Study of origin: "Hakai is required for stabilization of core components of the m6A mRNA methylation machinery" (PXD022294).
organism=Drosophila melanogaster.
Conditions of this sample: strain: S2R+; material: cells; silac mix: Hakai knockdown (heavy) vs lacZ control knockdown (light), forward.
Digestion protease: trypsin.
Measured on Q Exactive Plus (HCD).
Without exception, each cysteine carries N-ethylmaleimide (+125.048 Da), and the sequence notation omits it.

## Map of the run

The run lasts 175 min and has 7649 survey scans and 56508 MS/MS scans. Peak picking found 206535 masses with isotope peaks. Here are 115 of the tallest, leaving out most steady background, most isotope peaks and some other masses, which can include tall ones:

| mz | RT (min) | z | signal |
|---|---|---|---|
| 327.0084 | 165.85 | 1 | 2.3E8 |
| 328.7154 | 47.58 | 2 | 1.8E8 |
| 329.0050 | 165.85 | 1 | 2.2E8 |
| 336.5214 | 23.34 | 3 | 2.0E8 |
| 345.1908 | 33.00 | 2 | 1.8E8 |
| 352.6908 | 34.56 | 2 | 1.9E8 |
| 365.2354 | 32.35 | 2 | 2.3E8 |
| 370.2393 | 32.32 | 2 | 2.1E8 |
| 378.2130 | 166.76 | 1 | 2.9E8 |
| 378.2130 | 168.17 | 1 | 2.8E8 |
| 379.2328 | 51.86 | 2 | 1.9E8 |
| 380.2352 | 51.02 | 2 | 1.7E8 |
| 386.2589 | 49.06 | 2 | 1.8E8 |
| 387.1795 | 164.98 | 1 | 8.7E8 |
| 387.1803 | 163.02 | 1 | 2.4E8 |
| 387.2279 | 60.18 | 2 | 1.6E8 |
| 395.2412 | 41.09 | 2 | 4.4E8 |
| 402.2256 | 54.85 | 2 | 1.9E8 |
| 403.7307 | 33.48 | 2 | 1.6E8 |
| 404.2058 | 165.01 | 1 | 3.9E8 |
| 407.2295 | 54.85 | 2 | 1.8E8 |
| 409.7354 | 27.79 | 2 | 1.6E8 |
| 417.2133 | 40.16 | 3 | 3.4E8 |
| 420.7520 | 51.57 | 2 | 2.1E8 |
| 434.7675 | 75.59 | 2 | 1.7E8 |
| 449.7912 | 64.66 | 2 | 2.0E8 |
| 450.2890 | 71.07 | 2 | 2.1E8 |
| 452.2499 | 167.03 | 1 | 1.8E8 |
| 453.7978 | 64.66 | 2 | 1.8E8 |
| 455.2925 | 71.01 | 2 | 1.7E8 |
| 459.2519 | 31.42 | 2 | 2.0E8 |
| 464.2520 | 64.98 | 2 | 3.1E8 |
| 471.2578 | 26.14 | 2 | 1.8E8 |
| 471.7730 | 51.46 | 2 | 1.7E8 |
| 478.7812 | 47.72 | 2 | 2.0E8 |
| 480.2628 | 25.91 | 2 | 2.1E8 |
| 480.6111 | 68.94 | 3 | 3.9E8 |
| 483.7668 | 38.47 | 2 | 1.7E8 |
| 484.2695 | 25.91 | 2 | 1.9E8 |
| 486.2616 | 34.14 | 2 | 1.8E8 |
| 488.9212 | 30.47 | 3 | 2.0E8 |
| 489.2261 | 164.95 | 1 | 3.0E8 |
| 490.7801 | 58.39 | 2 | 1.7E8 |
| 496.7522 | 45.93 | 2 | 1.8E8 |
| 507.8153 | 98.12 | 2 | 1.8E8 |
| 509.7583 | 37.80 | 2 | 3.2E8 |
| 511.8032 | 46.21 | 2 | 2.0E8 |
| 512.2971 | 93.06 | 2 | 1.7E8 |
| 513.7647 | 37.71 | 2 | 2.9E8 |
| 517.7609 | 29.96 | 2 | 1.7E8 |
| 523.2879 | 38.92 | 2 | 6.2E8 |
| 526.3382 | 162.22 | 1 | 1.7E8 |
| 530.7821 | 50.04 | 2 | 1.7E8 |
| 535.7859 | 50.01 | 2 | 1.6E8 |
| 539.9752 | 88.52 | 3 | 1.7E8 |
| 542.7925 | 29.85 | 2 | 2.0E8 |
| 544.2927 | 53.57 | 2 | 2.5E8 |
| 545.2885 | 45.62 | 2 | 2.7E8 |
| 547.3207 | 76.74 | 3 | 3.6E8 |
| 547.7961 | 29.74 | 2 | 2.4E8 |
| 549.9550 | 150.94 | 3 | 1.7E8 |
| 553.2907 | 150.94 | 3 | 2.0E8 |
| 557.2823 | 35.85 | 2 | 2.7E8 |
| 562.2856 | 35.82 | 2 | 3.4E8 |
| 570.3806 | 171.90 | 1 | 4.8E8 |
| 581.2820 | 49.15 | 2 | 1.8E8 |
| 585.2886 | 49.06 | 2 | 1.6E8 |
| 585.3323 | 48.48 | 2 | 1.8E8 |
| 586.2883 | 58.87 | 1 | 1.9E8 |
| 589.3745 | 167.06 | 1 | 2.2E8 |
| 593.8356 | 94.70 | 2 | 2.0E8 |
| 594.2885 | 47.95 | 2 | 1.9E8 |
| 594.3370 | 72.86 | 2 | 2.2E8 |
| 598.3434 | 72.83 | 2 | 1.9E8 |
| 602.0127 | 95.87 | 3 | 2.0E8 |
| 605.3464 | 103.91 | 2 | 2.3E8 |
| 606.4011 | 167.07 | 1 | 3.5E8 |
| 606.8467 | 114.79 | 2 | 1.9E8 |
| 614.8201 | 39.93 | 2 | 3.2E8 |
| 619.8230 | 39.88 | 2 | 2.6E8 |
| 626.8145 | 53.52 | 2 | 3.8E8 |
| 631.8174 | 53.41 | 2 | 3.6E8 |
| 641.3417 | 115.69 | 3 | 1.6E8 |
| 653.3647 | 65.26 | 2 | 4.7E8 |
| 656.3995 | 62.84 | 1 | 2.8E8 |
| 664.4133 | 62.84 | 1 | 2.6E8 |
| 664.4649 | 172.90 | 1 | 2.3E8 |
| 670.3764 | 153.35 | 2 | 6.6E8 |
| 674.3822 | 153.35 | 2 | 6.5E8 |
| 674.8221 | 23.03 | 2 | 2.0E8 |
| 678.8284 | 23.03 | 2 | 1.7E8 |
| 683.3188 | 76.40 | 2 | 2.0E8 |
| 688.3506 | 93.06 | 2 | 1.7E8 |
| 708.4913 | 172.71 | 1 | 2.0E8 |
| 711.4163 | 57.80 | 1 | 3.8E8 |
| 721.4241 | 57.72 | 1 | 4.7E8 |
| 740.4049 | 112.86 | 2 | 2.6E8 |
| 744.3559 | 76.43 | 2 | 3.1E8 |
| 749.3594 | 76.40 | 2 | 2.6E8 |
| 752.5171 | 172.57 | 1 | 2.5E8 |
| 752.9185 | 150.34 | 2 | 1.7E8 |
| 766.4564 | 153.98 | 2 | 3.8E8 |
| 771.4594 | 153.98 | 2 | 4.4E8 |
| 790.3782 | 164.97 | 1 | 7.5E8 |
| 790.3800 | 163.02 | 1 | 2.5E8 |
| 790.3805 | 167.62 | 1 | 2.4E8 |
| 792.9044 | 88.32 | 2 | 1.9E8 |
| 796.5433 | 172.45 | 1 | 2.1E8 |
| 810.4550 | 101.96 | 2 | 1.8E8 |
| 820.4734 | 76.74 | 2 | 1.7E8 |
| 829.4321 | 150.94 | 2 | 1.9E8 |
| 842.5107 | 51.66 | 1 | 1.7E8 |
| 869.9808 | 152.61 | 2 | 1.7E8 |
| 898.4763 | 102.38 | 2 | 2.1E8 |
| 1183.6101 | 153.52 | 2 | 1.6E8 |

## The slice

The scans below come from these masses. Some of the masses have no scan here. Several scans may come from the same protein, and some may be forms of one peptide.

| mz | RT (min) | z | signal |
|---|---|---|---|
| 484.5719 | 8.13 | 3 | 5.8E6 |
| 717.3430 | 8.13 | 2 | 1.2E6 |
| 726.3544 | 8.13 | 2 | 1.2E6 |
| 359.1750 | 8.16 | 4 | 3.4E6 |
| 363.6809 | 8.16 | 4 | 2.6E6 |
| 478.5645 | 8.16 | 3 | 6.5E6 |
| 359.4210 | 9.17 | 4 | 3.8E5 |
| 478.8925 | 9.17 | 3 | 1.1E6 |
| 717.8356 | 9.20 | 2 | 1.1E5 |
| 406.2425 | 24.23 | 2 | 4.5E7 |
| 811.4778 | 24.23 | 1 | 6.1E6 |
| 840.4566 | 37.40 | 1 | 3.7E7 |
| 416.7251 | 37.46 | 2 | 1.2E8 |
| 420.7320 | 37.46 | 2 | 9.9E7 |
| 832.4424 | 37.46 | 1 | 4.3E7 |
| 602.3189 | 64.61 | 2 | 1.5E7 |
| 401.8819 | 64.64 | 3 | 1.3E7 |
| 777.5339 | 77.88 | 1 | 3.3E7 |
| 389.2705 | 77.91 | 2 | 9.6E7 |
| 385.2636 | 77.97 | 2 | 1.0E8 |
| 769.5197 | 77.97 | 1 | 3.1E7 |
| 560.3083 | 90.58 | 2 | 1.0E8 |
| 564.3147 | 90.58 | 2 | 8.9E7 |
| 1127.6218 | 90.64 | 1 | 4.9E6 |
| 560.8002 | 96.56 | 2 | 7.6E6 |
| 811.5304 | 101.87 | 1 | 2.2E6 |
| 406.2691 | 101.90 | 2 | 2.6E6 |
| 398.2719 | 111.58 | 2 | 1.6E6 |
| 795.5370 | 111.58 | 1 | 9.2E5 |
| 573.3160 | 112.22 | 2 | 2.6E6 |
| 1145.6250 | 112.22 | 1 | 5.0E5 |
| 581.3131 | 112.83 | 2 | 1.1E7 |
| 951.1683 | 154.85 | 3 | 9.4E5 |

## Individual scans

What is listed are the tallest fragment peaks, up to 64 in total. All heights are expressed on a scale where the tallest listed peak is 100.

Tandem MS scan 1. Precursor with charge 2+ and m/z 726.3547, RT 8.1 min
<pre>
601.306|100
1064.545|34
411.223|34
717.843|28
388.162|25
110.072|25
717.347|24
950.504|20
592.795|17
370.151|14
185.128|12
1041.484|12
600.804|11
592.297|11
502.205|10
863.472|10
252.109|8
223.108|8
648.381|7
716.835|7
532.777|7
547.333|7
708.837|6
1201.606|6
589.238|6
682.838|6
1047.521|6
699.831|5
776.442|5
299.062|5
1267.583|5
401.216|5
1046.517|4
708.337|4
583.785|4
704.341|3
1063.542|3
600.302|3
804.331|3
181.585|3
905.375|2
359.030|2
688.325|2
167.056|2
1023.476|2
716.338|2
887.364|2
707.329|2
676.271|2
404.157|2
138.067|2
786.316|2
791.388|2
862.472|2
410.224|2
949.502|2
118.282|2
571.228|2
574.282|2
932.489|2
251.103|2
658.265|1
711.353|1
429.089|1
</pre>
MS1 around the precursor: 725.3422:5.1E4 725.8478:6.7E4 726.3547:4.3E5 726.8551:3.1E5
Proposed sequence: SYHNSSQTK[+8.0142]PER[+10.0083] (confidence 0.99)
From: T-complex protein 1 subunit alpha (CCT1, P12613)
Marked peaks:
* 110.072 = imm H
* 185.128 = y1
* 223.108 = a2
* 251.103 = b2
* 252.109 = internal HN
* 370.151 = b3-H2O
* 388.162 = b3
* 411.223 = y3
* 502.205 = b4
* 532.777 = y9++
* 547.333 = y4
* 571.228 = b5-H2O
* 589.238 = b5
* 592.297 = y10-H2O++
* 592.795 = y10-NH3++
* 601.306 = y10++
* 648.381 = y5
* 658.265 = b6-H2O
* 676.271 = b6
* 682.838 = y11++
* 717.347 = p-H2O++
* 717.843 = p-NH3++
* 776.442 = y6
* 786.316 = b7-H2O
* 804.331 = b7
* 863.472 = y7
* 887.364 = b8-H2O
* 905.375 = b8
* 932.489 = y8-H2O
* 950.504 = y8
* 1023.476 = b9-H2O
* 1041.484 = b9
* 1047.521 = y9-NH3
* 1064.545 = y9
* 1201.606 = y10
* 1267.583 = b11

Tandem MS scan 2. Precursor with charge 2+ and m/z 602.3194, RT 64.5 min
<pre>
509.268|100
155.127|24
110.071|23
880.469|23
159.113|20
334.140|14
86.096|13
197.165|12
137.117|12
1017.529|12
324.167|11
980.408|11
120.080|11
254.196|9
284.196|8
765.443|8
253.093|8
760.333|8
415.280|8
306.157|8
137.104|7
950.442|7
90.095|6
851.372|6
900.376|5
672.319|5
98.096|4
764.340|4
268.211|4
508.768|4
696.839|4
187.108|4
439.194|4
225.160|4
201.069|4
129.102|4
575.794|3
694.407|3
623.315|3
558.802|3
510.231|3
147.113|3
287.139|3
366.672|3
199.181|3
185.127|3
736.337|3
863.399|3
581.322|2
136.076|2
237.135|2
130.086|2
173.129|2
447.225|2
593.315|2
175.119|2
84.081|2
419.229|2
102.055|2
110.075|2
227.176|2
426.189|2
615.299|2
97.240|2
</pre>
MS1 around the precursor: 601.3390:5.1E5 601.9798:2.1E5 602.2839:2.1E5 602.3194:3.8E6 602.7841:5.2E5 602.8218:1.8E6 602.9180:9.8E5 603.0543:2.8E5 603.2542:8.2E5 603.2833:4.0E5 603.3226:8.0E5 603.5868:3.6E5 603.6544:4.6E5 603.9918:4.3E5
Proposed sequence: SVHDALCVVK[+8.0142] (confidence 0.99)
From: T-complex protein 1 subunit alpha (CCT1, P12613)
Marked peaks:
* 86.096 = imm L/I
* 110.071 = imm H
* 137.117 = y1-H2O
* 155.127 = y1
* 159.113 = a2
* 185.127 = internal AL
* 187.108 = b2
* 237.135 = internal VH
* 253.093 = internal HD
* 254.196 = y2
* 306.157 = b3-H2O
* 324.167 = b3
* 426.189 = b7++
* 439.194 = b4
* 509.268 = y8++
* 510.231 = b5
* 558.802 = y9++
* 581.322 = y4
* 593.315 = p-H2O++
* 623.315 = b6
* 694.407 = y5
* 765.443 = y6
* 851.372 = b7
* 880.469 = y7
* 950.442 = b8
* 1017.529 = y8

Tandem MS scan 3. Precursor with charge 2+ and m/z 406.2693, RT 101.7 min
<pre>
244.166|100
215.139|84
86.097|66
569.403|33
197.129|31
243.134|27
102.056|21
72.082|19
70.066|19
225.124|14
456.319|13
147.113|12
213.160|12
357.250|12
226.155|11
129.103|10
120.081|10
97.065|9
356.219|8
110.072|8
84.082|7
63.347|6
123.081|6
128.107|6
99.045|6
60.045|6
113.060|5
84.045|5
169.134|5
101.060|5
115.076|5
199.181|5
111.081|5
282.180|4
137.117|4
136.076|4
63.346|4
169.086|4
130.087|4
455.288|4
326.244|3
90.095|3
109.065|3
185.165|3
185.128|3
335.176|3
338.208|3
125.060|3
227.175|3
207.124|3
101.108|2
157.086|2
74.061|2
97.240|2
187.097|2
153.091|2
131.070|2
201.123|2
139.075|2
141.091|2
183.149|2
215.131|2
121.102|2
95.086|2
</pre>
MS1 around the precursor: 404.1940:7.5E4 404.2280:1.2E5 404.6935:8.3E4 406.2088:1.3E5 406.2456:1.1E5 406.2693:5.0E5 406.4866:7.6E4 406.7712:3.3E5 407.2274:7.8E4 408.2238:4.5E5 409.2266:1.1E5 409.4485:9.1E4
Proposed sequence: [+42.0106]-SLLVIPK (confidence 0.85)
From: T-complex protein 1 subunit alpha (CCT1, P12613)
Marked peaks:
* 60.045 = imm S
* 70.066 = imm P
* 72.082 = imm V
* 84.082 = imm K-NH3
* 86.097 = imm L/I
* 101.108 = imm K
* 102.056 = a1
* 129.103 = y1-H2O
* 130.087 = y1-NH3
* 147.113 = y1
* 185.165 = internal LV-CO
* 199.181 = internal LL-CO
* 213.160 = internal LV
* 215.139 = a2
* 225.124 = b2-H2O
* 226.155 = y2-H2O
* 227.175 = internal LL
* 243.134 = b2
* 244.166 = y2
* 326.244 = internal LLV
* 338.208 = b3-H2O
* 356.219 = b3
* 357.250 = y3
* 455.288 = b4
* 456.319 = y4
* 569.403 = y5

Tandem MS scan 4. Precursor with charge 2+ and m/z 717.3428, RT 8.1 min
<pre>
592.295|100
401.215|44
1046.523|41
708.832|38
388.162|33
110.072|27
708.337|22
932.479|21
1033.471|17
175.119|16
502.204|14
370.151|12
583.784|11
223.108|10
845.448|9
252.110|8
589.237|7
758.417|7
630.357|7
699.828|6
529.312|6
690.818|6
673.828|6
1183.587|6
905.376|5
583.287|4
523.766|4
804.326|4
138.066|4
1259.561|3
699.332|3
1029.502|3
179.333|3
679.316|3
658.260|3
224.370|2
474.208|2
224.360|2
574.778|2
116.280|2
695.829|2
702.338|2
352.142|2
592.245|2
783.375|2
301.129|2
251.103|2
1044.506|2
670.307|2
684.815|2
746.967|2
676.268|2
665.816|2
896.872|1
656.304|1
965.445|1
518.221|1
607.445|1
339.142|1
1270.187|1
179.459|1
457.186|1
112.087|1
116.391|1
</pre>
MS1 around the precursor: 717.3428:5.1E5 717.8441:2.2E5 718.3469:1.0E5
Compared with scan 1, the neutral mass is about 18.02 Da lighter. Recurring here: that scan's b2, b3, b4, b5, b6, b7 and b8. Shifted by that mass: that scan's y4 to 529.312, y5 to 630.357, y6 to 758.417, y7 to 845.448, y8 to 932.479.
Proposed sequence: SYHNSSQTKPER (confidence 0.99)
From: T-complex protein 1 subunit alpha (CCT1, P12613)
Marked peaks:
* 110.072 = imm H
* 112.087 = imm R-NH3
* 175.119 = y1
* 223.108 = a2
* 251.103 = b2
* 252.110 = internal HN
* 301.129 = internal YH
* 339.142 = internal HNS
* 370.151 = b3-H2O
* 388.162 = b3
* 401.215 = y3
* 474.208 = a4
* 502.204 = b4
* 523.766 = y9++
* 529.312 = y4
* 583.287 = y10-H2O++
* 583.784 = y10-NH3++
* 589.237 = b5
* 592.295 = y10++
* 630.357 = y5
* 658.260 = b6-H2O
* 673.828 = y11++
* 676.268 = b6
* 708.337 = p-H2O++
* 708.832 = p-NH3++
* 758.417 = y6
* 804.326 = b7
* 845.448 = y7
* 905.376 = b8
* 932.479 = y8
* 1029.502 = y9-NH3
* 1033.471 = b9
* 1046.523 = y9
* 1183.587 = y10
* 1259.561 = b11

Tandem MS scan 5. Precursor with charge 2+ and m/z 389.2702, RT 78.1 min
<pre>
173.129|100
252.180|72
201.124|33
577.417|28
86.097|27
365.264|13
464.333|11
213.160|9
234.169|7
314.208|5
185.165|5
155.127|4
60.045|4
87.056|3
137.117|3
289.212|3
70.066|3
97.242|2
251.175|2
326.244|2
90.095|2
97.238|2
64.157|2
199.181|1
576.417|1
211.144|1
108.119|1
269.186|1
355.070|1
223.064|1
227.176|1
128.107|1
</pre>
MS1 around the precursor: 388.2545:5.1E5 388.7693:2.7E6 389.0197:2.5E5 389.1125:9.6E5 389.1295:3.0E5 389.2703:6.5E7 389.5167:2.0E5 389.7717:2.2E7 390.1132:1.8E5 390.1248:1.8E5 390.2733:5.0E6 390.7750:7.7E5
Proposed sequence: SLLVIPK[+8.0142] (confidence 0.99)
From: T-complex protein 1 subunit alpha (CCT1, P12613)
Marked peaks:
* 60.045 = a1
* 70.066 = imm P
* 86.097 = imm L/I
* 137.117 = y1-H2O
* 155.127 = y1
* 173.129 = a2
* 185.165 = internal LV-CO
* 199.181 = internal LL-CO
* 201.124 = b2
* 211.144 = internal IP
* 213.160 = internal LV
* 227.176 = internal LL
* 234.169 = y2-H2O
* 252.180 = y2
* 289.212 = y5++
* 314.208 = b3
* 326.244 = internal LLV
* 365.264 = y3
* 464.333 = y4
* 577.417 = y5

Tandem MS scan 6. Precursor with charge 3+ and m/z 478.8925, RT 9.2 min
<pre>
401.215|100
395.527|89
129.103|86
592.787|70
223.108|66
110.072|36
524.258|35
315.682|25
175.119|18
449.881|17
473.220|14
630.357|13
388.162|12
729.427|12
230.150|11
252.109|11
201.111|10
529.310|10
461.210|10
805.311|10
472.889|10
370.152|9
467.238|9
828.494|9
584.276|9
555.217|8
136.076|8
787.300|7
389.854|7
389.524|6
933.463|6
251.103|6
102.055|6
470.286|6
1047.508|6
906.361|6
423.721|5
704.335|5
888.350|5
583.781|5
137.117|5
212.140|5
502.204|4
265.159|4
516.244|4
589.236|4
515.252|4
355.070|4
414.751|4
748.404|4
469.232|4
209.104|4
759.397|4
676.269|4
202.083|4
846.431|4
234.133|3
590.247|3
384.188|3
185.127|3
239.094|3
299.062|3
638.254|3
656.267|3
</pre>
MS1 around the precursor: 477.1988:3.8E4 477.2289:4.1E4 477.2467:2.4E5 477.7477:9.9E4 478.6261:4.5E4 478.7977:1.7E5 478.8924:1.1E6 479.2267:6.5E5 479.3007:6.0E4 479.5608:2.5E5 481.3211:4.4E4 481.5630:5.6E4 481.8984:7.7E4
Against scan 4, this peptide measures about 0.98 Da heavier. Recurring here: that scan's b3, b4, b5, b6, y1, y3, y4 and y5. Moved by the same mass: that scan's b7 to 805.311, b8 to 906.361, y6 to 759.397, y7 to 846.431, y8 to 933.463.
Proposed sequence: SYHNSSQ[+0.9840]TKPER (confidence 0.99)
From: T-complex protein 1 subunit alpha (CCT1, P12613)
Marked peaks:
* 102.055 = imm E
* 110.072 = imm H
* 136.076 = imm Y
* 175.119 = y1
* 201.111 = y3++
* 202.083 = internal NS
* 212.140 = internal TK-H2O
* 223.108 = a2
* 230.150 = internal TK
* 251.103 = b2
* 252.109 = internal HN
* 265.159 = y4++
* 315.682 = y5++
* 370.152 = b3-H2O
* 384.188 = y3-NH3
* 388.162 = b3
* 395.527 = y10+++
* 401.215 = y3
* 423.721 = y7++
* 449.881 = y11+++
* 467.238 = y8++
* 472.889 = p-H2O+++
* 473.220 = p-NH3+++
* 502.204 = b4
* 515.252 = y9-H2O++
* 524.258 = y9++
* 529.310 = y4
* 583.781 = y10-H2O++
* 584.276 = y10-NH3++
* 589.236 = b5
* 592.787 = y10++
* 630.357 = y5
* 676.269 = b6
* 759.397 = y6
* 787.300 = b7-H2O
* 805.311 = b7
* 846.431 = y7
* 888.350 = b8-H2O
* 906.361 = b8
* 933.463 = y8
* 1047.508 = y9

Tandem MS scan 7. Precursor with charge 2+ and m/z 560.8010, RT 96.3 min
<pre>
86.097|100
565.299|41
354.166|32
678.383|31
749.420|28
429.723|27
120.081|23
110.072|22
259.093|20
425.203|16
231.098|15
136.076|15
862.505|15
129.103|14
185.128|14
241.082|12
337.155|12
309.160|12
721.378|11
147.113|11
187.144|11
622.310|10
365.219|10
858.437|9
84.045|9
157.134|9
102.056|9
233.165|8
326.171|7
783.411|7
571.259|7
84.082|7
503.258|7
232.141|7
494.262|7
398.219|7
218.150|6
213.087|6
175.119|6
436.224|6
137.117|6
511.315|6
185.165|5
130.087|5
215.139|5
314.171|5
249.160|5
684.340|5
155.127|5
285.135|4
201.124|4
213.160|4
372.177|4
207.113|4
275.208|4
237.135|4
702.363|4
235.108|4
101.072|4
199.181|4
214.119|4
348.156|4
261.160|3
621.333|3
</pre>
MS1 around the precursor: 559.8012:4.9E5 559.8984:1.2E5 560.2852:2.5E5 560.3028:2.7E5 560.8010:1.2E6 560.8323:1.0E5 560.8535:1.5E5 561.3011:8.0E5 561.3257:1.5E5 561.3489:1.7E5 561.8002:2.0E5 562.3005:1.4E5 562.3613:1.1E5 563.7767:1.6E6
Proposed sequence: EQ[+0.9840]LAIAEFAK (confidence 0.98)
From: T-complex protein 1 subunit alpha (CCT1, P12613)
Marked peaks:
* 84.045 = imm E-H2O
* 84.082 = imm K-NH3
* 86.097 = imm L/I
* 102.056 = a1
* 120.081 = imm F
* 129.103 = y1-H2O
* 130.087 = y1-NH3
* 147.113 = y1
* 157.134 = internal LA-CO
* 185.128 = internal LA
* 201.124 = y2-NH3
* 218.150 = y2
* 231.098 = a2
* 241.082 = b2-H2O
* 259.093 = b2
* 314.171 = internal Q[+0.9840]LA
* 348.156 = internal AEF
* 354.166 = b3-H2O
* 365.219 = y3
* 372.177 = b3
* 425.203 = b4-H2O
* 494.262 = y4
* 565.299 = y5
* 678.383 = y6
* 749.420 = y7
* 862.505 = y8

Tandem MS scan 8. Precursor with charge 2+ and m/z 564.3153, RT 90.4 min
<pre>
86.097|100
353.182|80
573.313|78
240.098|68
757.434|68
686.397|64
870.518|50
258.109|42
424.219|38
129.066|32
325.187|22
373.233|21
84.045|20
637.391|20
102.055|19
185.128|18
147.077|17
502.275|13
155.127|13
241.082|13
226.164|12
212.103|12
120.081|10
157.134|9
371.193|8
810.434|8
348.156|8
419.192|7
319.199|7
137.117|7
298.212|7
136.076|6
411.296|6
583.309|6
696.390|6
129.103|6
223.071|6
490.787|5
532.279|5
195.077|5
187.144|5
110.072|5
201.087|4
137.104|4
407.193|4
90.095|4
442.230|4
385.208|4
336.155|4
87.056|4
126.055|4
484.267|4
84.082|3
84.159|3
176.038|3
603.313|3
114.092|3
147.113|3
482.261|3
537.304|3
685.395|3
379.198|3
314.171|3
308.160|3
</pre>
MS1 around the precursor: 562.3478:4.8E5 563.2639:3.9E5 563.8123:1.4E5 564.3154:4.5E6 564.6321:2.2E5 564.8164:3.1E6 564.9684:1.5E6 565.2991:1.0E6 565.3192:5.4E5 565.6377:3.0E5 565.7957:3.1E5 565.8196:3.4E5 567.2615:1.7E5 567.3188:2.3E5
Proposed sequence: EQLAIAEFAK[+8.0142] (confidence 0.99)
From: T-complex protein 1 subunit alpha (CCT1, P12613)
Marked peaks:
* 84.045 = imm E-H2O
* 86.097 = imm L/I
* 102.055 = a1
* 120.081 = imm F
* 137.117 = y1-H2O
* 155.127 = y1
* 157.134 = internal LA-CO
* 185.128 = internal LA
* 201.087 = internal AE
* 226.164 = y2
* 240.098 = b2-H2O
* 241.082 = b2-NH3
* 258.109 = b2
* 298.212 = internal LAI
* 314.171 = internal IAE
* 348.156 = internal AEF
* 353.182 = b3-H2O
* 371.193 = b3
* 373.233 = y3
* 385.208 = internal AIAE
* 419.192 = internal AEFA
* 424.219 = b4-H2O
* 442.230 = b4
* 484.267 = y4-H2O
* 490.787 = y9-H2O++
* 502.275 = y4
* 537.304 = b5-H2O
* 573.313 = y5
* 686.397 = y6
* 757.434 = y7
* 870.518 = y8

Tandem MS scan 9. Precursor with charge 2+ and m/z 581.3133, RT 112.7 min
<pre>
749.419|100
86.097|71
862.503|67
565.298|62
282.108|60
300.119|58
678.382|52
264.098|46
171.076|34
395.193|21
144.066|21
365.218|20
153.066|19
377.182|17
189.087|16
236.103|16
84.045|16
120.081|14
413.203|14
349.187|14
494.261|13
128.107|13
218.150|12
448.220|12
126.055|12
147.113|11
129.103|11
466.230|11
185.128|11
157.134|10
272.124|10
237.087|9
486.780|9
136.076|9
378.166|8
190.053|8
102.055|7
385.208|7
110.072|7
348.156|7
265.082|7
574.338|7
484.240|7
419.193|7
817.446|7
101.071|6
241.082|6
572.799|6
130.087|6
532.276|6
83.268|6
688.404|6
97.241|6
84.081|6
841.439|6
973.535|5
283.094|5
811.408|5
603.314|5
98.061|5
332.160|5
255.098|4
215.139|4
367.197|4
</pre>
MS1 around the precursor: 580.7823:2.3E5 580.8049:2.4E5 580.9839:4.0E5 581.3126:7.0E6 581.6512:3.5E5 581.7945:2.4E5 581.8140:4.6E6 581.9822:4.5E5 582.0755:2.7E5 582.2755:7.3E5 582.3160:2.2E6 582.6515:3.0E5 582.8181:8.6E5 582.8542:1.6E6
Against scan 7, this peptide measures about 41.02 Da heavier. The peaks in common include that scan's y1, y2, y3, y4, y5, y6, y7 and y8. Moved by the same mass: scan 7's b2 to 300.119, b3 to 413.203.
Proposed sequence: [+42.0106]-EQLAIAEFAK (confidence 0.75)
From: T-complex protein 1 subunit alpha (CCT1, P12613), if the peptide is right
Marked peaks:
* 84.045 = imm E-H2O
* 84.081 = imm K-NH3
* 86.097 = imm L/I
* 101.071 = imm Q
* 102.055 = imm E
* 120.081 = imm F
* 129.103 = y1-H2O
* 130.087 = y1-NH3
* 144.066 = a1
* 147.113 = y1
* 157.134 = internal LA-CO
* 185.128 = internal LA
* 218.150 = y2
* 272.124 = a2
* 282.108 = b2-H2O
* 283.094 = b2-NH3
* 300.119 = b2
* 348.156 = internal AEF
* 365.218 = y3
* 385.208 = a3
* 395.193 = b3-H2O
* 413.203 = b3
* 419.193 = internal AEFA
* 466.230 = b4-H2O
* 484.240 = b4
* 486.780 = y9-H2O++
* 494.261 = y4
* 565.298 = y5
* 572.799 = p-NH3++
* 678.382 = y6
* 749.419 = y7
* 862.503 = y8
* 973.535 = y9-NH3

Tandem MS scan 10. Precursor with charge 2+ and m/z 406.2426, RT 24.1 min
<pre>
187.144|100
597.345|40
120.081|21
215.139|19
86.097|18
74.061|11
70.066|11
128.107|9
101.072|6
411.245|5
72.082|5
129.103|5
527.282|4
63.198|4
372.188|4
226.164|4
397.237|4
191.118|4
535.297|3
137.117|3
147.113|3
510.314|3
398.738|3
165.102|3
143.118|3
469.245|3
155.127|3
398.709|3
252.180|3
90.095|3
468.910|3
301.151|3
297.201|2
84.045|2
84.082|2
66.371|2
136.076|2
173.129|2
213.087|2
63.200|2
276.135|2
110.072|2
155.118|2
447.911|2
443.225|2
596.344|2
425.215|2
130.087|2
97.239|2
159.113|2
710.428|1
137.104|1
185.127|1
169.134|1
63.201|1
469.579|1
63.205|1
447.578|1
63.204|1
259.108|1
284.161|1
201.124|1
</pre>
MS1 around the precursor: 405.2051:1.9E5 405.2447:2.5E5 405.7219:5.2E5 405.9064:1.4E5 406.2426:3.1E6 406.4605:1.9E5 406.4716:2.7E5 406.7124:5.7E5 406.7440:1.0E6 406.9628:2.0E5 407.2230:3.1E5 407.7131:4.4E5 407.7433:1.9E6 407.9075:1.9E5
Proposed sequence: TLSVNAAK[+8.0142] (confidence 0.99)
From: T-complex protein 1 subunit alpha (CCT1, P12613)
Marked peaks:
* 72.082 = imm V
* 74.061 = a1
* 86.097 = imm L/I
* 137.117 = y1-H2O
* 155.127 = y1
* 173.129 = internal LS-CO
* 187.144 = a2
* 201.124 = internal LS
* 215.139 = b2
* 226.164 = y2
* 284.161 = b3-H2O
* 297.201 = y3
* 301.151 = internal SVN
* 372.188 = internal SVNA
* 397.237 = p-H2O++
* 411.245 = y4
* 510.314 = y5
* 597.345 = y6
* 710.428 = y7

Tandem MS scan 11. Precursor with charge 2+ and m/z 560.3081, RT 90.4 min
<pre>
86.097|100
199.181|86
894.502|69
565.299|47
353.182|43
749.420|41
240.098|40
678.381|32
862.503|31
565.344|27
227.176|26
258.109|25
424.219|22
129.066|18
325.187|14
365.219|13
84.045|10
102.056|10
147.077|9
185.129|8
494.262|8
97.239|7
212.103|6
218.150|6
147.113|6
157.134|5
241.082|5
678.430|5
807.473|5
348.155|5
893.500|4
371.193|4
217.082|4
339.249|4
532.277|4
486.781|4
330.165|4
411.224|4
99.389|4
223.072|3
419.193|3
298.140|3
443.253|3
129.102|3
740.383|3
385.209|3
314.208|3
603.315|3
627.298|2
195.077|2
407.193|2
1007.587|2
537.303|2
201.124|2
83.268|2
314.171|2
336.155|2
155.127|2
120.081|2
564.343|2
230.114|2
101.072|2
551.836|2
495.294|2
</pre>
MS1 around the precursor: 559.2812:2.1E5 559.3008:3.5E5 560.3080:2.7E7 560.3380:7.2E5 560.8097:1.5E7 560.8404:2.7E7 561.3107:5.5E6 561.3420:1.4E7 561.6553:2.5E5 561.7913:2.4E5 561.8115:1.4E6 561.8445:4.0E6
Relative to scan 7, the neutral mass is about 0.99 Da lighter. Shared peaks include scan 7's y1, y2, y3, y4, y5, y6, y7 and y8. Moved by the same mass: that scan's b2 to 258.109, b3 to 371.193.
Proposed sequence: EQLAIAEFAK (confidence 0.99)
From: T-complex protein 1 subunit alpha (CCT1, P12613)
Marked peaks:
* 84.045 = imm E-H2O
* 86.097 = imm L/I
* 101.072 = imm Q
* 102.056 = a1
* 120.081 = imm F
* 129.102 = y1-H2O
* 147.113 = y1
* 157.134 = internal LA-CO
* 185.129 = internal LA
* 201.124 = y2-NH3
* 218.150 = y2
* 230.114 = a2
* 240.098 = b2-H2O
* 241.082 = b2-NH3
* 258.109 = b2
* 314.171 = internal IAE
* 348.155 = internal AEF
* 353.182 = b3-H2O
* 365.219 = y3
* 371.193 = b3
* 385.209 = internal AIAE
* 419.193 = internal AEFA
* 424.219 = b4-H2O
* 486.781 = y9-H2O++
* 494.262 = y4
* 537.303 = b5-H2O
* 565.299 = y5
* 678.381 = y6
* 749.420 = y7
* 862.503 = y8

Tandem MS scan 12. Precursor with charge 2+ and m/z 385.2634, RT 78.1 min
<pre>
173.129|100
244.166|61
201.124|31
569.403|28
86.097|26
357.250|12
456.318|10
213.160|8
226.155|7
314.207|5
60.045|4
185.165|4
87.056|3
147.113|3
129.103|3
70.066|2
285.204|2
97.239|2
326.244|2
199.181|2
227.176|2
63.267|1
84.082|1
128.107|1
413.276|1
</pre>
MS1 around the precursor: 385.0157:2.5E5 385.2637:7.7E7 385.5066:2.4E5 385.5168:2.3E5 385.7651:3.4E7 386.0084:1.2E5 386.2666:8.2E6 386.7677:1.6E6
Compared with scan 5, this peptide measures about 8.01 Da lighter. The peaks in common include that scan's b2 and b3. Shifted by that mass: scan 5's y1 to 147.113, y2 to 244.166, y3 to 357.250, y4 to 456.318, y5 to 569.403.
Proposed sequence: SLLVIPK (confidence 0.99)
From: T-complex protein 1 subunit alpha (CCT1, P12613)
Marked peaks:
* 60.045 = a1
* 70.066 = imm P
* 84.082 = imm K-NH3
* 86.097 = imm L/I
* 129.103 = y1-H2O
* 147.113 = y1
* 173.129 = a2
* 185.165 = internal LV-CO
* 199.181 = internal LL-CO
* 201.124 = b2
* 213.160 = internal LV
* 226.155 = y2-H2O
* 227.176 = internal LL
* 244.166 = y2
* 285.204 = y5++
* 314.207 = b3
* 326.244 = internal LLV
* 357.250 = y3
* 413.276 = b4
* 456.318 = y4
* 569.403 = y5

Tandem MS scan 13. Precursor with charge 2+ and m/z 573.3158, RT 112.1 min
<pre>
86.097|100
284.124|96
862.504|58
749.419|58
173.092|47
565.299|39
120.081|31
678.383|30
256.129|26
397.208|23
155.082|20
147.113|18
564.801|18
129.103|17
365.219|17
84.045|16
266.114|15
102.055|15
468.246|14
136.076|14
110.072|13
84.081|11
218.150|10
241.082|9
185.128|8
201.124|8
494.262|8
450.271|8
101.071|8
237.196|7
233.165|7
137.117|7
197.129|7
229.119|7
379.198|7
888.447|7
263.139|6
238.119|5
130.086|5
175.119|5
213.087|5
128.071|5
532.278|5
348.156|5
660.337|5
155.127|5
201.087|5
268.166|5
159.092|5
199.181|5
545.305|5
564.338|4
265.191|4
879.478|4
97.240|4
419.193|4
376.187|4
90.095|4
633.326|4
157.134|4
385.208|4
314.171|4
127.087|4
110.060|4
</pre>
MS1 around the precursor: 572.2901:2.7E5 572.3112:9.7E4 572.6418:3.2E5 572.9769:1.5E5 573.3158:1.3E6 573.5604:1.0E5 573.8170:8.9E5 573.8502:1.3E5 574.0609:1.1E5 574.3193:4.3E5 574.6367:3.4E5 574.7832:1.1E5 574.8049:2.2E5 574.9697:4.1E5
Relative to scan 11, the neutral mass is about 26.02 Da heavier. The peaks in common include that scan's y1, y2, y3, y4, y5, y6, y7 and y8. Shifted by that mass: that scan's b2 to 284.124, b3 to 397.208.
Proposed sequence: [+26.0157]-EQLAIAEFAK (confidence 0.85)
From: T-complex protein 1 subunit alpha (CCT1, P12613)
Marked peaks:
* 84.045 = imm E-H2O
* 84.081 = imm K-NH3
* 86.097 = imm L/I
* 101.071 = imm Q
* 102.055 = imm E
* 120.081 = imm F
* 128.071 = a1
* 129.103 = y1-H2O
* 130.086 = y1-NH3
* 147.113 = y1
* 157.134 = internal LA-CO
* 173.092 = internal AE-CO
* 185.128 = internal LA
* 201.087 = internal AE
* 201.124 = y2-NH3
* 218.150 = y2
* 256.129 = a2
* 266.114 = b2-H2O
* 284.124 = b2
* 314.171 = internal IAE
* 348.156 = internal AEF
* 365.219 = y3
* 379.198 = b3-H2O
* 385.208 = internal AIAE
* 397.208 = b3
* 419.193 = internal AEFA
* 468.246 = b4
* 494.262 = y4
* 564.801 = p-NH3++
* 565.299 = y5
* 678.383 = y6
* 749.419 = y7
* 862.504 = y8

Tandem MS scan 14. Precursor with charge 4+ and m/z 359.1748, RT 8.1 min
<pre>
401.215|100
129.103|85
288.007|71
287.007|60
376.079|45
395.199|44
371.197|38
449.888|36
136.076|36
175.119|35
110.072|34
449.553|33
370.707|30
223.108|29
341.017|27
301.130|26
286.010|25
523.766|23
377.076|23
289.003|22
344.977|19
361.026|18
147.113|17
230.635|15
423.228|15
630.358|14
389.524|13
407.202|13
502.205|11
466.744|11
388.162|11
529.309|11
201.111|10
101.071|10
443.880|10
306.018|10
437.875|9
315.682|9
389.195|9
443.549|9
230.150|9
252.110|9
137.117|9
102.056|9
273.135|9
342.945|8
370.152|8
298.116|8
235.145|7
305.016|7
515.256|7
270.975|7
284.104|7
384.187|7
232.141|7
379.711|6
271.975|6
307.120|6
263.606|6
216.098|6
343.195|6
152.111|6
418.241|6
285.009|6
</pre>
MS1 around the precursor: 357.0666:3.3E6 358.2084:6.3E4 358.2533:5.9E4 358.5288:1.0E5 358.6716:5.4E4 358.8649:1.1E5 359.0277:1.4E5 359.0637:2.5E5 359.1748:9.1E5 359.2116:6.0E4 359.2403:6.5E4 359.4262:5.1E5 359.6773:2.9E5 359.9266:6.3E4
Same neutral mass as scan 4, in a different charge state and at about the same time. Recurring here: scan 4's b3, b4, y1, y3, y4, y5 and y9++.
Proposed sequence: SYHNSSQTKPER (confidence 0.99)
From: T-complex protein 1 subunit alpha (CCT1, P12613)
Marked peaks:
* 101.071 = imm Q
* 102.056 = imm E
* 110.072 = imm H
* 136.076 = imm Y
* 175.119 = y1
* 201.111 = y3++
* 216.098 = internal SQ
* 223.108 = a2
* 230.150 = internal TK
* 252.110 = internal HN
* 273.135 = internal YH-CO
* 301.130 = internal YH
* 315.682 = y5++
* 370.152 = b3-H2O
* 370.707 = y6-H2O++
* 371.197 = y6-NH3++
* 379.711 = y6++
* 384.187 = y3-NH3
* 388.162 = b3
* 395.199 = y10+++
* 401.215 = y3
* 423.228 = y7++
* 449.553 = y11+++
* 449.888 = y11+++ isotope
* 466.744 = y8++
* 502.205 = b4
* 515.256 = y9-NH3++
* 523.766 = y9++
* 529.309 = y4
* 630.358 = y5

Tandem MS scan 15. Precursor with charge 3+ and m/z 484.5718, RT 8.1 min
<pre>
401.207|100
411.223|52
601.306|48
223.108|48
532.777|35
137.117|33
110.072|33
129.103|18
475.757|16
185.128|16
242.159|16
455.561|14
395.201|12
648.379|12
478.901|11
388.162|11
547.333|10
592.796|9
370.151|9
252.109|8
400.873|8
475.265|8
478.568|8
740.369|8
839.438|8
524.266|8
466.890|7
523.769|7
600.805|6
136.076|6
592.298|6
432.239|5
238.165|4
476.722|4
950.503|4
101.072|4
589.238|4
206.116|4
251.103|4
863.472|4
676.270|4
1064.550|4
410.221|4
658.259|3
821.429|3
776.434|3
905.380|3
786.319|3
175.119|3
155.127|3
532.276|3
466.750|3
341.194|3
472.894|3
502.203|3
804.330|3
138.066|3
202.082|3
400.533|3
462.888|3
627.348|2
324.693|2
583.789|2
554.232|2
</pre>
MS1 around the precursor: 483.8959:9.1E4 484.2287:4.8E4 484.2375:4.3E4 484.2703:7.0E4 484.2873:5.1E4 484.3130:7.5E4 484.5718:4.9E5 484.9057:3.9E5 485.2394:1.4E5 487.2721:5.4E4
Same neutral mass as scan 1, in a different charge state and at about the same time. Recurring here: scan 1's y4, y5, y6, y7, y8, y9, y9++ and y10++.
Proposed sequence: SYHNSSQTK[+8.0142]PER[+10.0083] (confidence 0.99)
From: T-complex protein 1 subunit alpha (CCT1, P12613)
Marked peaks:
* 101.072 = imm Q
* 110.072 = imm H
* 136.076 = imm Y
* 185.128 = y1
* 202.082 = internal NS
* 206.116 = y3++
* 223.108 = a2
* 238.165 = internal TK[+8.0142]
* 251.103 = b2
* 252.109 = internal HN
* 324.693 = y5++
* 370.151 = b3-H2O
* 388.162 = b3
* 401.207 = y10+++
* 411.223 = y3
* 432.239 = y7++
* 455.561 = y11+++
* 466.750 = y8-H2O++
* 475.757 = y8++
* 478.568 = p-H2O+++
* 478.901 = p-NH3+++
* 502.203 = b4
* 523.769 = y9-H2O++
* 524.266 = y9-NH3++
* 532.777 = y9++
* 547.333 = y4
* 589.238 = b5
* 592.298 = y10-H2O++
* 592.796 = y10-NH3++
* 601.306 = y10++
* 648.379 = y5
* 658.259 = b6-H2O
* 676.270 = b6
* 776.434 = y6
* 786.319 = b7-H2O
* 804.330 = b7
* 863.472 = y7
* 905.380 = b8
* 950.503 = y8
* 1064.550 = y9

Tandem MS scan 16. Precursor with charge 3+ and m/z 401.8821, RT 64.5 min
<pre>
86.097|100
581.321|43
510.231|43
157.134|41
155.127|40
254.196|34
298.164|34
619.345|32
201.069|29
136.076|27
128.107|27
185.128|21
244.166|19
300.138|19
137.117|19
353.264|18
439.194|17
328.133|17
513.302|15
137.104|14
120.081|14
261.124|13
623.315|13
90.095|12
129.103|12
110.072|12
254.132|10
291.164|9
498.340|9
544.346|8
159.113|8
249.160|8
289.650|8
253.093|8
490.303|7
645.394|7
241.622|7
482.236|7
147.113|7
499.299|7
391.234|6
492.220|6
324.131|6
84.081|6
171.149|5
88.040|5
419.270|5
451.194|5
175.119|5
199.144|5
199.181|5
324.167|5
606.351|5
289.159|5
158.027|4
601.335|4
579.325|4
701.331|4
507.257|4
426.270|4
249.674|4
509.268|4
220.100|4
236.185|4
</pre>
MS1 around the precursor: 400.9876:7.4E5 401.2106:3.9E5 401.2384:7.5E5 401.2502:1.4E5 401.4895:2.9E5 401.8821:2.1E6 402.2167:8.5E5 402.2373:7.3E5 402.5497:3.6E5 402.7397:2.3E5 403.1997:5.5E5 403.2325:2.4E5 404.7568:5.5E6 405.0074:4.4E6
Same neutral mass as scan 2, at another charge and at about the same time. Shared peaks include scan 2's b3, b4, b5, b6, y1, y2, y4 and y8++.
Proposed sequence: SVHDALCVVK[+8.0142] (confidence 0.99)
From: T-complex protein 1 subunit alpha (CCT1, P12613)
Marked peaks:
* 86.097 = imm L/I
* 88.040 = imm D
* 110.072 = imm H
* 137.117 = y1-H2O
* 155.127 = y1
* 159.113 = a2
* 220.100 = b4++
* 236.185 = y2-H2O
* 254.196 = y2
* 291.164 = y4++
* 324.131 = internal HDA
* 324.167 = b3
* 353.264 = y3
* 439.194 = b4
* 482.236 = a5
* 492.220 = b5-H2O
* 509.268 = y8++
* 510.231 = b5
* 581.321 = y4
* 623.315 = b6

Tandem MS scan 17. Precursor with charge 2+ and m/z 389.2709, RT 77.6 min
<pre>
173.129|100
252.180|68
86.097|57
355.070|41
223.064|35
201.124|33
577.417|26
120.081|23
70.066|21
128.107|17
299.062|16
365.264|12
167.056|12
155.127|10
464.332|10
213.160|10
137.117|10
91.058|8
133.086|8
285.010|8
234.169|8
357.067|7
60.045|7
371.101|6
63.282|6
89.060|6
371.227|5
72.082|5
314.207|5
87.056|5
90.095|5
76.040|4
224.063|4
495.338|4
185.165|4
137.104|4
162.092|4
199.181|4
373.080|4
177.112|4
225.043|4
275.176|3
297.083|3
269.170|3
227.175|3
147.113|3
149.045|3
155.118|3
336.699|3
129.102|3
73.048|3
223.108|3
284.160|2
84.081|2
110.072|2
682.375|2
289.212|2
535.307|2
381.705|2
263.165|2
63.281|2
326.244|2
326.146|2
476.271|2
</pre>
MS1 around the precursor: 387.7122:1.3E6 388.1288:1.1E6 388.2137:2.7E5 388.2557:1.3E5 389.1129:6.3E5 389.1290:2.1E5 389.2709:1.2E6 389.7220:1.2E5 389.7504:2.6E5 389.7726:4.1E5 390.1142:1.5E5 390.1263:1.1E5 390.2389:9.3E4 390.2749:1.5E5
The same precursor as scan 5 and at about the same time. Shared peaks include scan 5's b2, b3, y1, y2, y3, y4, y5 and y5++.
Proposed sequence: SLLVIPK[+8.0142] (confidence 0.98)
From: T-complex protein 1 subunit alpha (CCT1, P12613)
Marked peaks:
* 60.045 = a1
* 70.066 = imm P
* 72.082 = imm V
* 86.097 = imm L/I
* 137.117 = y1-H2O
* 155.127 = y1
* 173.129 = a2
* 185.165 = internal LV-CO
* 199.181 = internal LL-CO
* 201.124 = b2
* 213.160 = internal LV
* 227.175 = internal LL
* 234.169 = y2-H2O
* 252.180 = y2
* 289.212 = y5++
* 314.207 = b3
* 326.244 = internal LLV
* 365.264 = y3
* 464.332 = y4
* 577.417 = y5

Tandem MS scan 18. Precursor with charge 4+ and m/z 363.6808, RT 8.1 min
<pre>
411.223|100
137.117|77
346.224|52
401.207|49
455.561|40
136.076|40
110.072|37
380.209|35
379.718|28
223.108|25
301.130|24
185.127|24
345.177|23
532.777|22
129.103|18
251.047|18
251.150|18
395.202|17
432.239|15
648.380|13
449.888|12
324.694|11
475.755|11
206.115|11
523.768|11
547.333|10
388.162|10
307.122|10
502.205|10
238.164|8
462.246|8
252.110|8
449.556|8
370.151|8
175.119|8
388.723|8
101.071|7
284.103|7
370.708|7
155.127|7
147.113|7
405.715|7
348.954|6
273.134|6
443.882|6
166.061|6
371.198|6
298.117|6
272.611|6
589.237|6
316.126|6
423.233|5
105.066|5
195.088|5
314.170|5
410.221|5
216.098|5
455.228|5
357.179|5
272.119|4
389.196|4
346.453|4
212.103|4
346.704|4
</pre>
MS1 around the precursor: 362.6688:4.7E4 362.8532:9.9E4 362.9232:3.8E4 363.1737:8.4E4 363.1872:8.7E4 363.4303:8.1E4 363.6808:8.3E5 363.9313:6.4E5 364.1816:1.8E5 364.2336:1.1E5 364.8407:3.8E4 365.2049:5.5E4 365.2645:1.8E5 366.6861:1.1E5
Same neutral mass as scan 15, in a different charge state and at about the same time. The peaks in common include scan 15's y4, y5, y5++, y7++, y8++, y9++, y10+++ and y11+++.
Proposed sequence: SYHNSSQTK[+8.0142]PER[+10.0083] (confidence 0.99)
From: T-complex protein 1 subunit alpha (CCT1, P12613)
Marked peaks:
* 101.071 = imm Q
* 110.072 = imm H
* 136.076 = imm Y
* 185.127 = y1
* 206.115 = y3++
* 216.098 = internal SQ
* 223.108 = a2
* 238.164 = internal TK[+8.0142]
* 252.110 = internal HN
* 273.134 = internal YH-CO
* 301.130 = internal YH
* 314.170 = y2
* 324.694 = y5++
* 370.151 = b3-H2O
* 379.718 = y6-H2O++
* 380.209 = y6-NH3++
* 388.162 = b3
* 388.723 = y6++
* 401.207 = y10+++
* 411.223 = y3
* 423.233 = y7-H2O++
* 432.239 = y7++
* 455.561 = y11+++
* 475.755 = y8++
* 502.205 = b4
* 523.768 = y9-H2O++
* 532.777 = y9++
* 547.333 = y4
* 589.237 = b5
* 648.380 = y5

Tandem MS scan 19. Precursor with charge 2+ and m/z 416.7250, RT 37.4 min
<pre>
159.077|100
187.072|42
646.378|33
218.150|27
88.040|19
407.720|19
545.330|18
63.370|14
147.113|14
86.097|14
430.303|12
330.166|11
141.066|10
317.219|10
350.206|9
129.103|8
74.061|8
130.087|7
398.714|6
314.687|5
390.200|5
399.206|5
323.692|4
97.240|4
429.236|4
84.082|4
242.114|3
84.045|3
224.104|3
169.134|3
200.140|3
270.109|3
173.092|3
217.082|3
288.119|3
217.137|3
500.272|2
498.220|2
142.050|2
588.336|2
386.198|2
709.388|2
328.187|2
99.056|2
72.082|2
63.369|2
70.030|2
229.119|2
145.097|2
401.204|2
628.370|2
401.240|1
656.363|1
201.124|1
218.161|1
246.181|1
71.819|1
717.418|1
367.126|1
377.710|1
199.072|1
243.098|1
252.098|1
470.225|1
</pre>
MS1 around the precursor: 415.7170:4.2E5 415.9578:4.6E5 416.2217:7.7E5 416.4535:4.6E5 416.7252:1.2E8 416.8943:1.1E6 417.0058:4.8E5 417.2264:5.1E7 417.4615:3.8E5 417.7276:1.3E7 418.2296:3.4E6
Proposed sequence: DATDLVAK (confidence 0.99)
From: T-complex protein 1 subunit alpha (CCT1, P12613)
Marked peaks:
* 72.082 = imm V
* 74.061 = imm T
* 84.082 = imm K-NH3
* 86.097 = imm L/I
* 88.040 = a1
* 129.103 = y1-H2O
* 130.087 = y1-NH3
* 145.097 = internal AT-CO
* 147.113 = y1
* 159.077 = a2
* 173.092 = internal AT
* 187.072 = b2
* 199.072 = internal TD-H2O
* 200.140 = y2-H2O
* 201.124 = y2-NH3
* 217.082 = internal TD
* 218.150 = y2
* 229.119 = internal DL
* 270.109 = b3-H2O
* 288.119 = b3
* 314.687 = y6-H2O++
* 317.219 = y3
* 323.692 = y6++
* 328.187 = internal DLV
* 330.166 = internal TDL
* 350.206 = y7-H2O++
* 401.204 = internal ATDL
* 407.720 = p-H2O++
* 429.236 = internal TDLV
* 430.303 = y4
* 498.220 = b5-H2O
* 545.330 = y5
* 628.370 = y6-H2O
* 646.378 = y6
* 717.418 = y7

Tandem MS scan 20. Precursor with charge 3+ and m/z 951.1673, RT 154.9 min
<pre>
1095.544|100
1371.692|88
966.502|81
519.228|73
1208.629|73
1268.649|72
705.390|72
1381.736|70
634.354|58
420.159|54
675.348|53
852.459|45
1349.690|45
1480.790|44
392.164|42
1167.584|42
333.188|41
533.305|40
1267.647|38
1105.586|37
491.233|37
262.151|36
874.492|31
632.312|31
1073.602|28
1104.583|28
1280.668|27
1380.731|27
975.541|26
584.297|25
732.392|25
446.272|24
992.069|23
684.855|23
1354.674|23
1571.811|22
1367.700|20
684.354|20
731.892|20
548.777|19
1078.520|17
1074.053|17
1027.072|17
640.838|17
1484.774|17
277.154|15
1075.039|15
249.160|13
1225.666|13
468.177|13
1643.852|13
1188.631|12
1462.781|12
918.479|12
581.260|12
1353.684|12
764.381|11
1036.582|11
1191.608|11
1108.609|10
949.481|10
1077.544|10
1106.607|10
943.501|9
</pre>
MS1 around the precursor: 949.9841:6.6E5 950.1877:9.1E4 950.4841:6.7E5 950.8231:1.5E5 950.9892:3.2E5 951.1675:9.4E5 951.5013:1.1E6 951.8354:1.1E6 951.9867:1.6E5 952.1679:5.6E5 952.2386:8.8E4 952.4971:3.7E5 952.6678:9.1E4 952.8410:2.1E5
Proposed sequence: KVVAGGGCVEAALSIYLENFATSLASR (confidence 0.99)
From: T-complex protein 1 subunit alpha (CCT1, P12613)
Marked peaks:
* 249.160 = internal IY-CO
* 262.151 = y2
* 277.154 = internal IY
* 333.188 = y3
* 446.272 = y4
* 533.305 = y5
* 548.777 = b11++
* 584.297 = b12++
* 634.354 = y6
* 640.838 = b13++
* 675.348 = b14-H2O++
* 684.354 = b14++
* 684.855 = b14++ isotope
* 705.390 = y7
* 731.892 = b15-H2O++
* 732.392 = b15-H2O++ isotope
* 852.459 = y8
* 949.481 = y9-NH3
* 966.502 = y9
* 1074.053 = b20++
* 1077.544 = y10-H2O
* 1095.544 = y10
* 1167.584 = b12
* 1191.608 = y11-NH3
* 1208.629 = y11
* 1280.668 = b13
* 1349.690 = b14-H2O
* 1353.684 = y12-H2O
* 1354.674 = y12-NH3
* 1367.700 = b14
* 1371.692 = y12
* 1462.781 = b15-H2O
* 1480.790 = b15
* 1484.774 = y13
* 1571.811 = y14
* 1643.852 = b16

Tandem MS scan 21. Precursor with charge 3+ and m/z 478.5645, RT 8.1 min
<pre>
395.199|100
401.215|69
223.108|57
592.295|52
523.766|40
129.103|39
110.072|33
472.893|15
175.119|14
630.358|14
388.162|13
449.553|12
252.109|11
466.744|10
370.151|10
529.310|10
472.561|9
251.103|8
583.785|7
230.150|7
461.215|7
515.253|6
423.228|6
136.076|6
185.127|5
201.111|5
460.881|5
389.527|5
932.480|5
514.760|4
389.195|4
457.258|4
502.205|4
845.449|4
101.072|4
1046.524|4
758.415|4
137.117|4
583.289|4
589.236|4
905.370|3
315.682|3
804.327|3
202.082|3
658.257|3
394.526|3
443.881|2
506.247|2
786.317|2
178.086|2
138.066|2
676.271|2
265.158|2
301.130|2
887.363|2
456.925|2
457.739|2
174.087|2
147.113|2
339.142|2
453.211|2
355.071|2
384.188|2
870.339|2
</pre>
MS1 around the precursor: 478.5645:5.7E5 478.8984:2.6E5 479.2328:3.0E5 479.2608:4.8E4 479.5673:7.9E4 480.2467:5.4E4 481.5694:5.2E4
Same neutral mass as scan 4, in a different charge state and at about the same time. Shared peaks include that scan's y4, y5, y6, y7, y8, y9, y9++ and y10++.
Proposed sequence: SYHNSSQTKPER (confidence 0.99)
From: T-complex protein 1 subunit alpha (CCT1, P12613)
Marked peaks:
* 101.072 = imm Q
* 110.072 = imm H
* 136.076 = imm Y
* 174.087 = internal NS-CO
* 175.119 = y1
* 201.111 = y3++
* 202.082 = internal NS
* 223.108 = a2
* 230.150 = internal TK
* 251.103 = b2
* 252.109 = internal HN
* 265.158 = y4++
* 301.130 = internal YH
* 315.682 = y5++
* 339.142 = internal HNS
* 370.151 = b3-H2O
* 384.188 = y3-NH3
* 388.162 = b3
* 395.199 = y10+++
* 401.215 = y3
* 423.228 = y7++
* 449.553 = y11+++
* 457.739 = y8-H2O++
* 466.744 = y8++
* 472.561 = p-H2O+++
* 472.893 = p-NH3+++
* 502.205 = b4
* 514.760 = y9-H2O++
* 515.253 = y9-NH3++
* 523.766 = y9++
* 529.310 = y4
* 583.289 = y10-H2O++
* 583.785 = y10-NH3++
* 589.236 = b5
* 592.295 = y10++
* 630.358 = y5
* 658.257 = b6-H2O
* 676.271 = b6
* 758.415 = y6
* 786.317 = b7-H2O
* 804.327 = b7
* 845.449 = y7
* 887.363 = b8-H2O
* 905.370 = b8
* 932.480 = y8
* 1046.524 = y9

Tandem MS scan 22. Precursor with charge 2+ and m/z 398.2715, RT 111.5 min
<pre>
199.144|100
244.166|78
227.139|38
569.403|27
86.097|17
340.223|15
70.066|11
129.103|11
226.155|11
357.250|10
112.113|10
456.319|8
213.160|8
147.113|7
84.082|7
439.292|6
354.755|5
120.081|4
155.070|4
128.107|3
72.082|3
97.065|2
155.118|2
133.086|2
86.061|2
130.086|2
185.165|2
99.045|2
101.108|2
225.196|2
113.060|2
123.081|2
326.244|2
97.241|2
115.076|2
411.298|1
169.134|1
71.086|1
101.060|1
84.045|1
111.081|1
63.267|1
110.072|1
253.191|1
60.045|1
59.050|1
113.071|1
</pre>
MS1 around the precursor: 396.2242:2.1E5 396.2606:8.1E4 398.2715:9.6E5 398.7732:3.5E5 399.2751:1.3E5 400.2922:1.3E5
Against scan 12, this peptide measures about 26.02 Da heavier. The peaks in common include scan 12's y1, y2, y3, y4 and y5. Moved by the same mass: that scan's b2 to 227.139, b3 to 340.223, b4 to 439.292.
Proposed sequence: [+26.0157]-SLLVIPK (confidence 0.85)
From: T-complex protein 1 subunit alpha (CCT1, P12613)
Marked peaks:
* 60.045 = imm S
* 70.066 = imm P
* 72.082 = imm V
* 84.082 = imm K-NH3
* 86.061 = a1
* 86.097 = imm L/I
* 101.108 = imm K
* 129.103 = y1-H2O
* 130.086 = y1-NH3
* 147.113 = y1
* 185.165 = internal LV-CO
* 199.144 = a2
* 213.160 = internal LV
* 226.155 = y2-H2O
* 227.139 = b2
* 244.166 = y2
* 326.244 = internal LLV
* 340.223 = b3
* 357.250 = y3
* 411.298 = a4
* 439.292 = b4
* 456.319 = y4
* 569.403 = y5

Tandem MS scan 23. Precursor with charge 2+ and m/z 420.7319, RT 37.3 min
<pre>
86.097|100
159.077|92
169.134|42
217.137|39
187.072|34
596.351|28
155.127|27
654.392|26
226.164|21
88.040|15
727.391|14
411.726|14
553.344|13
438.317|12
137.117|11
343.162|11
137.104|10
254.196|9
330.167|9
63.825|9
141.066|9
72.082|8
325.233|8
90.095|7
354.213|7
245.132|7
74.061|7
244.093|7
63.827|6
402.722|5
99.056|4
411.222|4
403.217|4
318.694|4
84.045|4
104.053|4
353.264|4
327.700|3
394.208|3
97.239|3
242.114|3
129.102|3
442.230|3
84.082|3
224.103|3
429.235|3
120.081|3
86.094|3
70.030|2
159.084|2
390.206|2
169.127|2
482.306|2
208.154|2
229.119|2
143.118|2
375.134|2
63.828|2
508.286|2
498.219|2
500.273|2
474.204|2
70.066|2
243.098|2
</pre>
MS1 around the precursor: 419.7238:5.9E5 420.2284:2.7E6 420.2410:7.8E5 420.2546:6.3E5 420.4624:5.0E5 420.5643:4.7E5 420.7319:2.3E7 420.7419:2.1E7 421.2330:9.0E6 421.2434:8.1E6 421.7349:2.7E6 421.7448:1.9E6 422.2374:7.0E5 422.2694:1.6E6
Compared with scan 19, the neutral mass is about 8.01 Da heavier. Recurring here: that scan's b2. Moved by the same mass: that scan's y1 to 155.127, y2 to 226.164, y3 to 325.233, y4 to 438.317, y5 to 553.344.
Proposed sequence: DATDLVAK[+8.0142] (confidence 0.99)
From: T-complex protein 1 subunit alpha (CCT1, P12613)
Marked peaks:
* 72.082 = imm V
* 74.061 = imm T
* 86.097 = imm L/I
* 88.040 = a1
* 137.117 = y1-H2O
* 155.127 = y1
* 159.077 = a2
* 187.072 = b2
* 208.154 = y2-H2O
* 226.164 = y2
* 229.119 = internal DL
* 318.694 = y6-H2O++
* 325.233 = y3
* 327.700 = y6++
* 330.167 = internal TDL
* 354.213 = y7-H2O++
* 411.726 = p-H2O++
* 429.235 = internal TDLV
* 438.317 = y4
* 498.219 = b5-H2O
* 553.344 = y5
* 654.392 = y6

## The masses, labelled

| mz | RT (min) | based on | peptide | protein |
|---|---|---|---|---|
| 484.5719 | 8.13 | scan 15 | SYHNSSQTK[+8.0142]PER[+10.0083] | CCT1 |
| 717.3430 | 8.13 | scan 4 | SYHNSSQTKPER | CCT1 |
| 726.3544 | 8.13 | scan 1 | SYHNSSQTK[+8.0142]PER[+10.0083] | CCT1 |
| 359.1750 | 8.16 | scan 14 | SYHNSSQTKPER | CCT1 |
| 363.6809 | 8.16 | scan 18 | SYHNSSQTK[+8.0142]PER[+10.0083] | CCT1 |
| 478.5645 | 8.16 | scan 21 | SYHNSSQTKPER | CCT1 |
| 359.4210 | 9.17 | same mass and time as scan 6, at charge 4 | SYHNSSQ[+0.9840]TKPER | CCT1 |
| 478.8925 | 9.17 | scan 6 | SYHNSSQ[+0.9840]TKPER | CCT1 |
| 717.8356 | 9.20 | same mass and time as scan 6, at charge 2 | SYHNSSQ[+0.9840]TKPER | CCT1 |
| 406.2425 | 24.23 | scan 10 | TLSVNAAK[+8.0142] | CCT1 |
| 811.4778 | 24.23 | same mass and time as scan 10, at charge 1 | TLSVNAAK[+8.0142] | CCT1 |
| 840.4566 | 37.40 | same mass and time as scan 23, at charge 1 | DATDLVAK[+8.0142] | CCT1 |
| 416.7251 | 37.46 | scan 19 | DATDLVAK | CCT1 |
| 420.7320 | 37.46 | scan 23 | DATDLVAK[+8.0142] | CCT1 |
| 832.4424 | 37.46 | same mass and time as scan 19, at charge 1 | DATDLVAK | CCT1 |
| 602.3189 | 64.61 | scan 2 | SVHDALCVVK[+8.0142] | CCT1 |
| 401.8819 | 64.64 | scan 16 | SVHDALCVVK[+8.0142] | CCT1 |
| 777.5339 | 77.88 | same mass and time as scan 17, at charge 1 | SLLVIPK[+8.0142] | CCT1 |
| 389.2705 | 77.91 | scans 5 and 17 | SLLVIPK[+8.0142] | CCT1 |
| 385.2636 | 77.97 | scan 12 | SLLVIPK | CCT1 |
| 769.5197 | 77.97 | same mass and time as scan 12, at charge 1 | SLLVIPK | CCT1 |
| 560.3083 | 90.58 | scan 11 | EQLAIAEFAK | CCT1 |
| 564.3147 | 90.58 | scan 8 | EQLAIAEFAK[+8.0142] | CCT1 |
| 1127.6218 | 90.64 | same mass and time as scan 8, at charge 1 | EQLAIAEFAK[+8.0142] | CCT1 |
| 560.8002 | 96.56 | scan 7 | EQ[+0.9840]LAIAEFAK | CCT1 |
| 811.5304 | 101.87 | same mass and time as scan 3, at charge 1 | [+42.0106]-SLLVIPK | CCT1 |
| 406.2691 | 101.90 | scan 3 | [+42.0106]-SLLVIPK | CCT1 |
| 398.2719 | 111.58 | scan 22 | [+26.0157]-SLLVIPK | CCT1 |
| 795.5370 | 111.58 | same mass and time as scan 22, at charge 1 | [+26.0157]-SLLVIPK | CCT1 |
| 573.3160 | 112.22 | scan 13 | [+26.0157]-EQLAIAEFAK | CCT1 |
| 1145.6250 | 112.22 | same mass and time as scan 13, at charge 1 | [+26.0157]-EQLAIAEFAK | CCT1 |
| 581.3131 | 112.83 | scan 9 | [+42.0106]-EQLAIAEFAK (uncertain) | CCT1, if the peptide is right |
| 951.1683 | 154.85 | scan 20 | KVVAGGGCVEAALSIYLENFATSLASR | CCT1 |

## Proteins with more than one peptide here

- Scans 1, 2, 3, 4, 5, 6, 7, 8, 10, 11, 12, 13, 14, 15, 16, 17, 18, 19, 20, 21, 22 and 23: 7 peptides of T-complex protein 1 subunit alpha (CCT1, P12613). These scans cover residues 394-403, 410-469 and 472-483 of its 557 residues. Scan 9 may belong here too.